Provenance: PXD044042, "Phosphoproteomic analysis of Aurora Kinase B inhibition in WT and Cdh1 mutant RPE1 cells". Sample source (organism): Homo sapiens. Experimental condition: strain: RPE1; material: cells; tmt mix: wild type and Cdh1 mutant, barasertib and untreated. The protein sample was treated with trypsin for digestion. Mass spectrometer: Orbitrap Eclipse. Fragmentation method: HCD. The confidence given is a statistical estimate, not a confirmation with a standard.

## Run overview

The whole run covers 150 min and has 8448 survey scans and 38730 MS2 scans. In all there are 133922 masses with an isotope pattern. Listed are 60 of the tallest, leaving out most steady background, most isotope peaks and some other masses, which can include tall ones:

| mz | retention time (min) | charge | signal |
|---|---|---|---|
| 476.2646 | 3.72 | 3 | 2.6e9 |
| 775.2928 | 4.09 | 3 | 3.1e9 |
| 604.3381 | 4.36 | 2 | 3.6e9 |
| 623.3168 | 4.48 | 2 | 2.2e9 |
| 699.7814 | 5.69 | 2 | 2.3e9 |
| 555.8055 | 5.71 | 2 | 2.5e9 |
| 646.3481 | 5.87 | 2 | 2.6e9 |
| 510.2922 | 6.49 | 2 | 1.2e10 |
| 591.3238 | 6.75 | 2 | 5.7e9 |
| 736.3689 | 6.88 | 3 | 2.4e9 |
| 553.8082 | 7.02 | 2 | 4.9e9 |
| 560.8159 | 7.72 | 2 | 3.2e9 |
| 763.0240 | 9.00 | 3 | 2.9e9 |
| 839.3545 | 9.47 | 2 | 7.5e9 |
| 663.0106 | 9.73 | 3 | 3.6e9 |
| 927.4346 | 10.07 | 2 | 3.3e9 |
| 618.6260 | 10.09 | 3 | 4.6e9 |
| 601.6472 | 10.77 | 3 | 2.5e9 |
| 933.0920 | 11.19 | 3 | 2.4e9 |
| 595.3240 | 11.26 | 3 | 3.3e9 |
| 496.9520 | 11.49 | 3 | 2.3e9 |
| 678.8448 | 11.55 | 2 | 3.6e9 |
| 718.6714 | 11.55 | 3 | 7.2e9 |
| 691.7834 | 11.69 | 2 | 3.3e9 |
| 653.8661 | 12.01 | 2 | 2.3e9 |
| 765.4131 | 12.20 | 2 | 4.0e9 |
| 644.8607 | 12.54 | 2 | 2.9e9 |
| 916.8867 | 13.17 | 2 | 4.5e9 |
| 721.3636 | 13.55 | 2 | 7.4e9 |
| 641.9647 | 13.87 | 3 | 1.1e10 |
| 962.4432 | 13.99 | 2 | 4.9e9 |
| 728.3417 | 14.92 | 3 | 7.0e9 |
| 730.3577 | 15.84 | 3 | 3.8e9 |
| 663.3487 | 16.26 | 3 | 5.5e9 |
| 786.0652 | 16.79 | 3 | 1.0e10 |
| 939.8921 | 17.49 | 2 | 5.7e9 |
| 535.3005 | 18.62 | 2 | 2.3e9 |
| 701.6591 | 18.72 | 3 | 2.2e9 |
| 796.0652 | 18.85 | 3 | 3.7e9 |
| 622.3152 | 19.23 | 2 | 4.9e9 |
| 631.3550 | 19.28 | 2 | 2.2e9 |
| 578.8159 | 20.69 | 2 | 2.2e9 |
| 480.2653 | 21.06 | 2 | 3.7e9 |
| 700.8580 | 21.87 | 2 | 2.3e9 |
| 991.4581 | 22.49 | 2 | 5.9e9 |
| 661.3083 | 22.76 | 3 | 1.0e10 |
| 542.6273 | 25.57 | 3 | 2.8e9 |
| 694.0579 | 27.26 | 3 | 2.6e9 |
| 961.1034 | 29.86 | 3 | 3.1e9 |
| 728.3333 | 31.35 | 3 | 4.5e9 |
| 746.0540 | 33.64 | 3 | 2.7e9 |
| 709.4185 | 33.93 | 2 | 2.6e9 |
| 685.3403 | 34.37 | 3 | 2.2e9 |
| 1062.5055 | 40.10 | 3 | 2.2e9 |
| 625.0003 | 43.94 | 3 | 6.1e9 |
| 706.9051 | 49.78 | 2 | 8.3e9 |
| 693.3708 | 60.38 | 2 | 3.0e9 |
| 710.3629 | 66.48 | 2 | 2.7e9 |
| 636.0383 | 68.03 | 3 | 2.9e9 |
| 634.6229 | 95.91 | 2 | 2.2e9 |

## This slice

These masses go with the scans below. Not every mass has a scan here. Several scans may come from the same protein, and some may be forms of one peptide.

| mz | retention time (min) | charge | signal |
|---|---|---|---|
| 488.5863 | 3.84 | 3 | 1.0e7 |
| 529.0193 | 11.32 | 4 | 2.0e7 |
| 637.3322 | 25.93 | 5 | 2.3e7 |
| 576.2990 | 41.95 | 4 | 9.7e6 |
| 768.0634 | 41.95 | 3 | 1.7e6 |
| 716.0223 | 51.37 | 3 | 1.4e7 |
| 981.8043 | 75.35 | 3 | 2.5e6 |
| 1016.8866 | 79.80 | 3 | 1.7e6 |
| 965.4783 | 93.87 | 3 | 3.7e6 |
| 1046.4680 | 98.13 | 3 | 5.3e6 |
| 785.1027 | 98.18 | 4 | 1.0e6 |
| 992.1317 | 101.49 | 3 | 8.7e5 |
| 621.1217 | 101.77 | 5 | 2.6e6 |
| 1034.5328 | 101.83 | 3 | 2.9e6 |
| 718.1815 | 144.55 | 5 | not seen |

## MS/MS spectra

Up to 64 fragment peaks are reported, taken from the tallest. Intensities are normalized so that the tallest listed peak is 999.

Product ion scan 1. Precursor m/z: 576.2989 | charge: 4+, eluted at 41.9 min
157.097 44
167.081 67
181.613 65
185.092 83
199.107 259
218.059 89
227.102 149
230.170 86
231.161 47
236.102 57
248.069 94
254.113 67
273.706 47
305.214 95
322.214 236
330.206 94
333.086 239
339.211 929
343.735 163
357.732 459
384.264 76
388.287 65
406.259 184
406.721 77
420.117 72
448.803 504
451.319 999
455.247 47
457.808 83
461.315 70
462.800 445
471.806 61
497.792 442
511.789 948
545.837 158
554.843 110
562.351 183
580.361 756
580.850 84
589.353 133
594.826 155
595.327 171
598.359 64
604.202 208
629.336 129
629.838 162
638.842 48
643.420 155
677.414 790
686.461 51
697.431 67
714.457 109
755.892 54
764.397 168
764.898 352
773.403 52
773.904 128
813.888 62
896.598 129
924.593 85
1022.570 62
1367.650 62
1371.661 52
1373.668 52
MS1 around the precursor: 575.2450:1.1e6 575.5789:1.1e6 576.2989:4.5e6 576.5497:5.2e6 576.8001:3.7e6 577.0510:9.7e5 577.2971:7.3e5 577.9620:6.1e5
Fragment matches:
PS-CO internal	157.097
PS-H2O internal	167.081
PS internal	185.092
PE-CO internal	199.107
C(cam)G internal	218.059
PE internal	227.102
b1 2+	231.161
SC(cam) internal	248.069
whole tag	305.214
b3-H3PO4 2+	322.214
y3-H2O 2+	330.206
C(cam)GD internal	333.086
y3 2+	339.211
b4-H3PO4 2+	357.732
b5-H3PO4 2+	406.259
b4 2+	406.721
SC(cam)GD internal	420.117
y1	451.319
b5 2+	455.247
b1	461.315
b6-H3PO4 2+	462.800
b6 2+	511.789
b8-H3PO4 2+	554.843
y2-H2O	562.351
y2	580.361
b8-H2O 2+	594.826
b8-H2O 2+ 13C	595.327
b9-H3PO4 2+	598.359
PSSC(cam)GD internal	604.202
b3-H3PO4	643.420
y3	677.414
b4-H3PO4	714.457
b12-H3PO4 2+	764.397
b6-H3PO4	924.593
b6	1022.570
Rank 1: (tmtpro)-RLS(ph)APLPSSC(cam)GDPEK(tmtpro)
Probability correct: 99%
Source protein: E3 ubiquitin-protein ligase RNF31 (RNF31, Q96EP0)

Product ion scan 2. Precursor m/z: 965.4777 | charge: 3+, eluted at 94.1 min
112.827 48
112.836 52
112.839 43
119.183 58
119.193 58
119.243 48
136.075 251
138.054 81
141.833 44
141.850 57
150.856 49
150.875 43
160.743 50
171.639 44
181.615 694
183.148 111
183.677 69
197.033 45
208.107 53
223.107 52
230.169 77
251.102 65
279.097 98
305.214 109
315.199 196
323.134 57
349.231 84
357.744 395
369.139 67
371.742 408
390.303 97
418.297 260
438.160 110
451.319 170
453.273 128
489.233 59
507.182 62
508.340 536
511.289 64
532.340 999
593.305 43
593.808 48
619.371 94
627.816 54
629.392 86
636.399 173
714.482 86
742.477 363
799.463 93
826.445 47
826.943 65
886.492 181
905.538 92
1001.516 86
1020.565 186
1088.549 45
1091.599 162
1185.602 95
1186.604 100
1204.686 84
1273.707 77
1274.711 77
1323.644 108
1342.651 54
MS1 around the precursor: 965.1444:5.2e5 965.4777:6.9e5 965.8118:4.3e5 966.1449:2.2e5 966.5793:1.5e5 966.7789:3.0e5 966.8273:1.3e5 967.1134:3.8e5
Fragment matches:
immonium Y	136.075
SY-CO internal	223.107
SY internal	251.102
YD internal	279.097
whole tag	305.214
a1	390.303
b1	418.297
y1	451.319
PIYD internal	489.233
y2	508.340
b2	532.340
y8 2+	593.305
y8 2+ 13C	593.808
y3-NH3	619.371
y9-H3PO4 2+	627.816
b3	629.392
y3	636.399
a4	714.482
b4	742.477
y4	799.463
y5	886.492
b5	905.538
y6	1001.516
b6	1020.565
y7	1088.549
b7	1091.599
y8	1185.602
y8 13C	1186.604
b8	1204.686
b9-H2O	1273.707
b9-H2O 13C	1274.711
Rank 1: (tmtpro)-INPIYDALSYSS(ph)PSDSYQGK(tmtpro) at M+1
Probability correct: 70%
Other candidates: (tmtpro)-INPIYDALS(ph)YSSPSDSYQGK(tmtpro) at M+1 10%; (tmtpro)-INPIYDALSYS(ph)SPSDSYQGK(tmtpro) at M+1 10%; (tmtpro)-INPIYDALSY(ph)SSPSDSYQGK(tmtpro) at M+1 5%
The doubt is over which residue is modified.
Source protein: Nectin-2 (NECTIN2, Q92692)

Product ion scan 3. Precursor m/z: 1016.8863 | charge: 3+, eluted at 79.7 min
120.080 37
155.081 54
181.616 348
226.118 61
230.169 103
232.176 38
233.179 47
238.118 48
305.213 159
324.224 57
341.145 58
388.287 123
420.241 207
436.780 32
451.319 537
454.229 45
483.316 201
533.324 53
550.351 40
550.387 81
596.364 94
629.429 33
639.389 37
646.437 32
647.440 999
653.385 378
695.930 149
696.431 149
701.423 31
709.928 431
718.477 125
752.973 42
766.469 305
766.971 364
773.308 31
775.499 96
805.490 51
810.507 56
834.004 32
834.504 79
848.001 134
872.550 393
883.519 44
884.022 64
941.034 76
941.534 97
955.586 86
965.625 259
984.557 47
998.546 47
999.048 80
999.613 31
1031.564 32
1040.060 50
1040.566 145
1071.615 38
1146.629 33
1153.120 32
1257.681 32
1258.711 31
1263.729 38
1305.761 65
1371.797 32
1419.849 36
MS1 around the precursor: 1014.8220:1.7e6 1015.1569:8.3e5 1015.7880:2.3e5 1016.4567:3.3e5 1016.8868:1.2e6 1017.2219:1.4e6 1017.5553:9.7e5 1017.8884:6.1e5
Fragment matches:
PG internal	155.081
PGA internal	226.118
whole tag	305.213
y3 2+	324.224
PEN internal	341.145
b1	420.241
y6 2+	436.780
y1	451.319
PENI internal	454.229
b3 2+	483.316
b2	533.324
y2	550.387
b5 2+	596.364
y3-H2O	629.429
y3	647.440
b6 2+	653.385
b7 2+	709.928
y4	718.477
b8 2+	766.469
b8 2+ 13C	766.971
y5	775.499
b9 2+	848.001
y6	872.550
b10 2+	883.519
b10 2+ 13C	884.022
b11 2+	941.034
b11 2+ 13C	941.534
y7-H3PO4	955.586
b3	965.625
b12 2+	998.546
b12 2+ 13C	999.048
b13-H3PO4 2+	1040.060
b6	1305.761
Rank 1: (tmtpro)-DLK(tmtpro)PENILYADDT(ph)PGAPVK(tmtpro)
Probability correct: 99%
Source protein: Ribosomal protein S6 kinase alpha-4 (RPS6KA4, O75676)

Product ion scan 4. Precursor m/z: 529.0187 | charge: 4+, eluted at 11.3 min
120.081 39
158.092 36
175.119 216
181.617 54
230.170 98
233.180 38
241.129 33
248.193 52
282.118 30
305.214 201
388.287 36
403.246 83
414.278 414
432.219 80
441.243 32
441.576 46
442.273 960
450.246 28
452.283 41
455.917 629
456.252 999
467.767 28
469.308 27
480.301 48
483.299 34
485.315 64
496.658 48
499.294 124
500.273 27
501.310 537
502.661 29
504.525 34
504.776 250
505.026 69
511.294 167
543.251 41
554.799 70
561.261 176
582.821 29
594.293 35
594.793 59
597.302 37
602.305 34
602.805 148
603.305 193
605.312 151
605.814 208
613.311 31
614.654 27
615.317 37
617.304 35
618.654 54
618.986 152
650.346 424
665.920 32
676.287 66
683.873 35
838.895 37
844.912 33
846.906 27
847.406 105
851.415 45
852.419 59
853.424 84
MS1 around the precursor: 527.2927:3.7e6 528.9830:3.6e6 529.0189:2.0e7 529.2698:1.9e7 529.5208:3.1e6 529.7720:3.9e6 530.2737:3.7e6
Fragment matches:
immonium F	120.081
y1-NH3	158.092
y1	175.119
whole tag	305.214
y3	432.219
b1	452.283
y8 3+	455.917
y8 3+ 13C	456.252
p-H3PO4 4+	504.525
y4-H2O	543.251
y6 2+	554.799
y4	561.261
b3-H3PO4	650.346
y5	676.287
Rank 1: (tmtpro)-FT(ph)DTRK(tmtpro)DEQER
Probability correct: 95%
Source protein: Elongation factor 2 (EEF2, P13639)

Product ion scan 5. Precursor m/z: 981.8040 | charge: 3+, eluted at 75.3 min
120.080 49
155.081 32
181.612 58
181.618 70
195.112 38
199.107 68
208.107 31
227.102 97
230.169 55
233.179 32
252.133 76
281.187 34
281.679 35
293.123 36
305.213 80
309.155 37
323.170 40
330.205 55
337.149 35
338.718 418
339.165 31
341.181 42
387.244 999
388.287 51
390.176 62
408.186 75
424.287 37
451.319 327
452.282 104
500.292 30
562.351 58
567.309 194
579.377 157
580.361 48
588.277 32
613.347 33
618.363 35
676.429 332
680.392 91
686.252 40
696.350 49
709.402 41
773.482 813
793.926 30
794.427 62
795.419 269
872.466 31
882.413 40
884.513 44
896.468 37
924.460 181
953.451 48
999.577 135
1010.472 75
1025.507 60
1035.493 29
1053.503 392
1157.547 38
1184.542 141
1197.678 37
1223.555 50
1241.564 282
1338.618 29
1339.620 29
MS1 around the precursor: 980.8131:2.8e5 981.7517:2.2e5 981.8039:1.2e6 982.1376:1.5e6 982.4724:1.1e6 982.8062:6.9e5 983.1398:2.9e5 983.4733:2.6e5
Fragment matches:
immonium F	120.080
GP internal	155.081
PP internal	195.112
PT internal	199.107
PE internal	227.102
GPP internal	252.133
y2-NH3 2+	281.679
whole tag	305.213
GPPG internal	309.155
PPQ internal	323.170
y3-NH3 2+	330.205
y3 2+	338.718
PPGS internal	339.165
y4 2+	387.244
a1	424.287
y1	451.319
b1	452.282
y6 2+	500.292
y2-NH3	562.351
b2	567.309
y2	579.377
y3	676.429
b3	680.392
y4	773.482
b4	795.419
y5-H2O	884.513
a5	896.468
b5	924.460
y6	999.577
y16 2+	1010.472
a6	1025.507
b6-H2O	1035.493
b6	1053.503
b7	1184.542
y8	1197.678
b8-H2O	1223.555
b8	1241.564
b9	1338.618
b9 13C	1339.620
Rank 1: (tmtpro)-FDLDEEMGPPGSS(ph)PTPEPPQK(tmtpro)
Probability correct: 75%
Other candidates: (tmtpro)-FDLDEEMGPPGS(ph)SPTPEPPQK(tmtpro) 20%
The doubt is over which residue is modified.
Source protein: Endonuclease 8-like 2 (NEIL2, Q969S2)

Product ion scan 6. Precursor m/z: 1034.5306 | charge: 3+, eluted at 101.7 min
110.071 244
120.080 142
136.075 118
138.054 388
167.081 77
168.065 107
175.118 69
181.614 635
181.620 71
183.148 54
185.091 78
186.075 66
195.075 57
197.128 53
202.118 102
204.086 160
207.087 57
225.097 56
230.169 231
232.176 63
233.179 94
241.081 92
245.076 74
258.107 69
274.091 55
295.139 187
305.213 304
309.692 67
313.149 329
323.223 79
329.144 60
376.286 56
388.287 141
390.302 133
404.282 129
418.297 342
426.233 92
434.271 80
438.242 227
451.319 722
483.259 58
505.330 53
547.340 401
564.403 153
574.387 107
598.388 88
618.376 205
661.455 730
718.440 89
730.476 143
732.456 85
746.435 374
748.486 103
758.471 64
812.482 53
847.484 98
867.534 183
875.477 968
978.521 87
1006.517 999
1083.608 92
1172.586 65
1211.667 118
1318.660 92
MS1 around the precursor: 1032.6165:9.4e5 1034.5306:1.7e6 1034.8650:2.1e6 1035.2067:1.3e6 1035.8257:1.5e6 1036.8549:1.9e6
Fragment matches:
immonium H	110.071
immonium F	120.080
PS-H2O internal	167.081
PS internal	185.091
QE internal	258.107
PSQ-H2O internal	295.139
whole tag	305.213
PSQ internal	313.149
EAQ internal	329.144
a1	390.302
b1	418.297
PSQL internal	426.233
y5-H3PO4 2+	434.271
y1	451.319
y5 2+	483.259
b2	547.340
y2	564.403
b3	618.376
y3	661.455
a4	718.440
y4-H3PO4	730.476
b4	746.435
a5	847.484
y5-H3PO4	867.534
b5	875.477
a6	978.521
b6	1006.517
y7-H3PO4	1083.608
b8-H2O	1172.586
y9-H3PO4	1211.667
b9	1318.660
Rank 1: (tmtpro)-LEAQEMPSQLFTLGASEHS(ph)PLK(tmtpro)
Probability correct: 99%
Source protein: Nectin-2 (NECTIN2, Q92692)

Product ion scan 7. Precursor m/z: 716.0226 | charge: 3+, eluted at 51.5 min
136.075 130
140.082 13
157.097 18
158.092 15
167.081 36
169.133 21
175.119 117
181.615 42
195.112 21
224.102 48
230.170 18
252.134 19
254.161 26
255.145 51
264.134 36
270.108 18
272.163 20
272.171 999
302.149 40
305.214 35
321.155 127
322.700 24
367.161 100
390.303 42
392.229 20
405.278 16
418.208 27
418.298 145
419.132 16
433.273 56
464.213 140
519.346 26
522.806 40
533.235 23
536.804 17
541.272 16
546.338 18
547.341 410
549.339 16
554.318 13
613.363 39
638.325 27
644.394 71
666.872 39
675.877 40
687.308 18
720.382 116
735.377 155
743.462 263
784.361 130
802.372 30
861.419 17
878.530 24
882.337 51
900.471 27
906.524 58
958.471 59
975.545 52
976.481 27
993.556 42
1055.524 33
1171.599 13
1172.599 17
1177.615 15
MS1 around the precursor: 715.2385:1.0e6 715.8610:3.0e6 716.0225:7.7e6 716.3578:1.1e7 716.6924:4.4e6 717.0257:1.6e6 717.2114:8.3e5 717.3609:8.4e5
Fragment matches:
immonium Y	136.075
y1-NH3	158.092
y1	175.119
PP internal	195.112
PPG internal	252.134
y2-H2O	254.161
y2-NH3	255.145
PGD internal	270.108
y2	272.171
whole tag	305.214
PPGD internal	367.161
a1	390.303
b1	418.298
PPGS(ph) internal	419.132
PPPGD internal	464.213
a2	519.346
y5	541.272
b2	547.341
y6	638.325
b3	644.394
y7	735.377
b4	743.462
y9-H3PO4	861.419
a5	878.530
b5	906.524
y10-H3PO4	958.471
b6-H2O	975.545
b6	993.556
y11-H3PO4	1055.524
Rank 1: (tmtpro)-LEPVYSPPGS(ph)PPPGDPR
Probability correct: 85%
Other candidates: (tmtpro)-LEPVYS(ph)PPGSPPPGDPR 10%
The doubt is over which residue is modified.
Source protein: Ribosomal protein S6 kinase alpha-4 (RPS6KA4, O75676)

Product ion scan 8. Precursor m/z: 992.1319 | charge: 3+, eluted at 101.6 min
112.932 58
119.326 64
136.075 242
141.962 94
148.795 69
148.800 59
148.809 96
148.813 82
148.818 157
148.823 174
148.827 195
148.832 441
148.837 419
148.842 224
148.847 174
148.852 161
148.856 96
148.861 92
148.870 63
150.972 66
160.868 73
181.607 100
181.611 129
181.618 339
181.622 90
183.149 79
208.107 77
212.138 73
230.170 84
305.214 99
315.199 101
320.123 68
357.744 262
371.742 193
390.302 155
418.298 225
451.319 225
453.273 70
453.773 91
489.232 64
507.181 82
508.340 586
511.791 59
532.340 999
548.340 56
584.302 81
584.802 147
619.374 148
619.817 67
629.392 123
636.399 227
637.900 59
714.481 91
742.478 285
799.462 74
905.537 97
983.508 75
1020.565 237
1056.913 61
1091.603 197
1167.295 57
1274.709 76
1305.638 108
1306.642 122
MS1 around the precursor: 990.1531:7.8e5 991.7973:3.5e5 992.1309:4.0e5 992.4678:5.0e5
Fragment matches:
immonium Y	136.075
whole tag	305.214
a1	390.302
b1	418.298
y1	451.319
PIYD internal	489.232
y2	508.340
b2	532.340
y8-H3PO4 2+	584.302
y8-H3PO4 2+ 13C	584.802
y3-NH3	619.374
b3	629.392
y3	636.399
a4	714.481
b4	742.478
y4	799.462
b5	905.537
y6-H3PO4	983.508
b6	1020.565
b7	1091.603
Rank 1: (tmtpro)-INPIYDALSYSS(ph)PSDS(ph)YQGK(tmtpro) at M+1
Probability correct: 40%
Other candidates: (tmtpro)-INPIYDALSYSS(ph)PS(ph)DSYQGK(tmtpro) at M+1 15%; (tmtpro)-INPIYDALS(ph)YSSPSDS(ph)YQGK(tmtpro) at M+1 10%; (tmtpro)-INPIYDALSYS(ph)SPSDS(ph)YQGK(tmtpro) at M+1 10%
The doubt is over which residue is modified.
Source protein: Nectin-2 (NECTIN2, Q92692), if the peptide is right

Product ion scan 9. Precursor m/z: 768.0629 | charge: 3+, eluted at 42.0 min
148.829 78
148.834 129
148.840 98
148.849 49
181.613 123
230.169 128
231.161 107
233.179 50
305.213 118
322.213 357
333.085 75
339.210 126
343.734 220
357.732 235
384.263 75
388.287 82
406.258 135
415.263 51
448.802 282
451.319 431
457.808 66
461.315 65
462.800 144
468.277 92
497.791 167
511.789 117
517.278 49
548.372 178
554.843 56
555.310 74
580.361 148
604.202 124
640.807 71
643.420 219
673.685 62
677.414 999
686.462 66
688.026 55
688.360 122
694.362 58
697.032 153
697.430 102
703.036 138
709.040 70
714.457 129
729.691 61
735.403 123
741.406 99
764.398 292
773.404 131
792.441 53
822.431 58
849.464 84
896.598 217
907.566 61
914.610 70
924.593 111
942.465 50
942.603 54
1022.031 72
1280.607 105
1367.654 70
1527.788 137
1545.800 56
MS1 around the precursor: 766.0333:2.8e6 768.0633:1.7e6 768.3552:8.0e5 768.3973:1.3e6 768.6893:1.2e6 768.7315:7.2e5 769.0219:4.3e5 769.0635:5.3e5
The same neutral mass as scan 1, at another charge and at about the same time. Shared peaks include scan 1's b1, b1 2+, b6 2+, y1, y2, y3 and y3 2+.
Fragment matches:
b1 2+	231.161
whole tag	305.213
b3-H3PO4 2+	322.213
C(cam)GD internal	333.085
y3 2+	339.210
b4-H3PO4 2+	357.732
b5-H3PO4 2+	406.258
y1	451.319
b1	461.315
b6-H3PO4 2+	462.800
b6 2+	511.789
b8-H3PO4 2+	554.843
y2	580.361
PSSC(cam)GD internal	604.202
y9 2+	640.807
b3-H3PO4	643.420
y3	677.414
b4-H3PO4	714.457
p-H3PO4 3+	735.403
b12-H3PO4 2+	764.398
y4	792.441
y5	849.464
b6-H3PO4	924.593
y9	1280.607
b12-H3PO4	1527.788
Rank 1: (tmtpro)-RLS(ph)APLPSSC(cam)GDPEK(tmtpro)
Probability correct: 99%
Source protein: E3 ubiquitin-protein ligase RNF31 (RNF31, Q96EP0)

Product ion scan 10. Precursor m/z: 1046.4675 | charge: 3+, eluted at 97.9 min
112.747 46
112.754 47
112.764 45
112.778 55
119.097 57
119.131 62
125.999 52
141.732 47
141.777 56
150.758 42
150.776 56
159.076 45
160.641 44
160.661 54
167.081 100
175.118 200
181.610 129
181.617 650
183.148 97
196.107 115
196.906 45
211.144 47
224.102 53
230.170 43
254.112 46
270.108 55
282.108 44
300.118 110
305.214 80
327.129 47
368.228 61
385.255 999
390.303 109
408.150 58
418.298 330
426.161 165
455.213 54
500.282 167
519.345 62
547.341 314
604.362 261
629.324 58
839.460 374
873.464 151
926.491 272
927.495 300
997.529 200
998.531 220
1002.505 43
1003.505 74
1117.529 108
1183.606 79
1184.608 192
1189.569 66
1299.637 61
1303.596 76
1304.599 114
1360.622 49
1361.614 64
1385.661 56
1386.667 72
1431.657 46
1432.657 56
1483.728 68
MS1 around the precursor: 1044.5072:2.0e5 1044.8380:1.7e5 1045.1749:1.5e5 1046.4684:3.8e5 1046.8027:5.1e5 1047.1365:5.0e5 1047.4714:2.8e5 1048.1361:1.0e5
Fragment matches:
AS internal	159.076
y1	175.118
PL-CO internal	183.148
PL internal	211.144
PGD internal	270.108
PSD-H2O internal	282.108
PSD internal	300.118
whole tag	305.214
GPGD internal	327.129
y3-NH3	368.228
y3	385.255
a1	390.303
b1	418.298
PLED internal	455.213
y4	500.282
a2	519.345
b2	547.341
b3	604.362
y5	629.324
y7	839.460
b6	873.464
y8	926.491
y8 13C	927.495
y9	997.529
y9 13C	998.531
b7	1002.505
b8	1117.529
y10	1183.606
b10	1303.596
b10 13C	1304.599
b11	1360.622
b11 13C	1361.614
y12	1385.661
y12 13C	1386.667
b12	1431.657
b12 13C	1432.657
Rank 1: (tmtpro)-LEGPGDEDADGAGS(ph)PSDWASPLEDPLR
Probability correct: 90%
Other candidates: (tmtpro)-LEGPGDEDADGAGSPS(ph)DWASPLEDPLR 5%
The doubt is over which residue is modified.
Source protein: TBC1 domain family member 12 (TBC1D12, O60347)

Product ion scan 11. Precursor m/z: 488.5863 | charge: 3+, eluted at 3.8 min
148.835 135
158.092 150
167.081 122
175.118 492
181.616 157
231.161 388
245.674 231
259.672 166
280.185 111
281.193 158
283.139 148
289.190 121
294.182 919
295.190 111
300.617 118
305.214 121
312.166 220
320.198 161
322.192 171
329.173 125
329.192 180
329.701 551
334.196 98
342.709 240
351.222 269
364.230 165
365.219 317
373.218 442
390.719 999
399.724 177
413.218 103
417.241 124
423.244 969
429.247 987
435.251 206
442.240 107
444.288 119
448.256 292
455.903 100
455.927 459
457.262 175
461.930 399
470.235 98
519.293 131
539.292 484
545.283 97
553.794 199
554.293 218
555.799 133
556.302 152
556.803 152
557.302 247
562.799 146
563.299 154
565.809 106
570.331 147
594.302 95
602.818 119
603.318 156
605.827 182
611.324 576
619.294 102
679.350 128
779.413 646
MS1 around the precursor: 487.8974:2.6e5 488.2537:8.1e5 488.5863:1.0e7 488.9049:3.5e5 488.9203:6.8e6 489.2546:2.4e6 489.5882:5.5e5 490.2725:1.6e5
Fragment matches:
y1-NH3	158.092
y1	175.118
b1 2+	231.161
b2 2+	259.672
PAN internal	283.139
b3-H3PO4 2+	294.182
whole tag	305.214
y3-NH3	312.166
y3	329.192
b4-H3PO4 2+	342.709
p-H3PO4 3+	455.927
b8-H3PO4 2+	519.293
y6-NH3	594.302
y6	611.324
y8	779.413
Rank 1: (tmtpro)-RGS(ph)PAPANPGR
Probability correct: 99%
Source protein: Ribosomal protein S6 kinase alpha-4 (RPS6KA4, O75676)

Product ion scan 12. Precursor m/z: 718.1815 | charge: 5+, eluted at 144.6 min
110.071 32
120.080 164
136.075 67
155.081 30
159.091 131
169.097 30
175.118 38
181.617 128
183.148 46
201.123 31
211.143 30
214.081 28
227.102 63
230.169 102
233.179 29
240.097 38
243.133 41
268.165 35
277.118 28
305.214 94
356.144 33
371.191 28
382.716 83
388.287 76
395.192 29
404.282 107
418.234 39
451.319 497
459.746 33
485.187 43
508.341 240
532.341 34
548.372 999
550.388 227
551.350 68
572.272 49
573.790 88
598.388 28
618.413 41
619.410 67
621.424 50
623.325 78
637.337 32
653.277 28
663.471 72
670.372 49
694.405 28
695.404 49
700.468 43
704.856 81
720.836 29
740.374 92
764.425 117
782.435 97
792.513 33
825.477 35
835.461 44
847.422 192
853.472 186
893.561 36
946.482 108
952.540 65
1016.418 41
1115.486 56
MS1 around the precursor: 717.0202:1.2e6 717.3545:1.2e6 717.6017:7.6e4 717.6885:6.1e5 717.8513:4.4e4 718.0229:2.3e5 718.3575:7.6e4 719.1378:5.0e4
Fragment matches:
immonium F	120.080
immonium W	159.091
AVP internal	268.165
whole tag	305.214
PEE internal	356.144
LEQ internal	371.191
PAPE internal	395.192
b1	404.282
y1	451.319
PEEE internal	485.187
y2	550.388
b2	551.350
PAPEEE internal	653.277
y3	663.471
b4	695.404
b5-H2O	764.425
b5	782.435
y4	792.513
a6	825.477
b6-H2O	835.461
b6	853.472
y5	893.561
b7	952.540
Rank 1: (tmtpro)-VFSGSAVPAPEEESFEVWLEQATEIVK(tmtpro)
Probability correct: 90%
Source protein: Paraneoplastic antigen Ma2 (PNMA2, Q9UL42)

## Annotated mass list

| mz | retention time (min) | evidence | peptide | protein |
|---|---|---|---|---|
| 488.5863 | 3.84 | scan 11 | (tmtpro)-RGS(ph)PAPANPGR | RPS6KA4 |
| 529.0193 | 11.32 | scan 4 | (tmtpro)-FT(ph)DTRK(tmtpro)DEQER | EEF2 |
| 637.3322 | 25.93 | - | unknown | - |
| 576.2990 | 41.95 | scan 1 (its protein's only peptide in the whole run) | (tmtpro)-RLS(ph)APLPSSC(cam)GDPEK(tmtpro) | RNF31 (rests on one peptide) |
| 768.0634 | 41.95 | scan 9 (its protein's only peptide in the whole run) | (tmtpro)-RLS(ph)APLPSSC(cam)GDPEK(tmtpro) | RNF31 (rests on one peptide) |
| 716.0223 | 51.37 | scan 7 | (tmtpro)-LEPVYSPPGS(ph)PPPGDPR (site uncertain) | RPS6KA4 |
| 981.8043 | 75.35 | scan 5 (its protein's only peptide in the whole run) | (tmtpro)-FDLDEEMGPPGSS(ph)PTPEPPQK(tmtpro) (site uncertain) | NEIL2 (rests on one peptide) |
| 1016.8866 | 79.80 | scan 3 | (tmtpro)-DLK(tmtpro)PENILYADDT(ph)PGAPVK(tmtpro) | RPS6KA4 |
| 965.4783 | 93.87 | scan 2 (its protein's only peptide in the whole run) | (tmtpro)-INPIYDALSYSS(ph)PSDSYQGK(tmtpro) at M+1 (site uncertain) | NECTIN2 (rests on one peptide) |
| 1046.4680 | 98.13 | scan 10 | (tmtpro)-LEGPGDEDADGAGS(ph)PSDWASPLEDPLR (site uncertain) | TBC1D12 |
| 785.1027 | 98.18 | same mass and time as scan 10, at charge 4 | (tmtpro)-LEGPGDEDADGAGS(ph)PSDWASPLEDPLR (site uncertain) | TBC1D12 |
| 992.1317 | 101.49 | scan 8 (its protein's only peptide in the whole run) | (tmtpro)-INPIYDALSYSS(ph)PSDS(ph)YQGK(tmtpro) at M+1 (only a guess) | NECTIN2, if the peptide is right (rests on one peptide) |
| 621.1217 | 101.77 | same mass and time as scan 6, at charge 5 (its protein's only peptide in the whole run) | (tmtpro)-LEAQEMPSQLFTLGASEHS(ph)PLK(tmtpro) | NECTIN2 (rests on one peptide) |
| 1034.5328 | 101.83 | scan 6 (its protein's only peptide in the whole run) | (tmtpro)-LEAQEMPSQLFTLGASEHS(ph)PLK(tmtpro) | NECTIN2 (rests on one peptide) |
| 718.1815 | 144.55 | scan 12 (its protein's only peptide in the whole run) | (tmtpro)-VFSGSAVPAPEEESFEVWLEQATEIVK(tmtpro) | PNMA2 (rests on one peptide) |

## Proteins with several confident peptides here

- Scans 2 and 6: 2 peptides of Nectin-2 (NECTIN2, Q92692). These scans cover residues 415-436 and 509-528 of its 538 residues. Scan 8 may belong here too.
- Scans 3, 7 and 11: 3 peptides of Ribosomal protein S6 kinase alpha-4 (RPS6KA4, O75676). These scans cover residues 338-354, 530-548 and 743-753 of its 772 residues.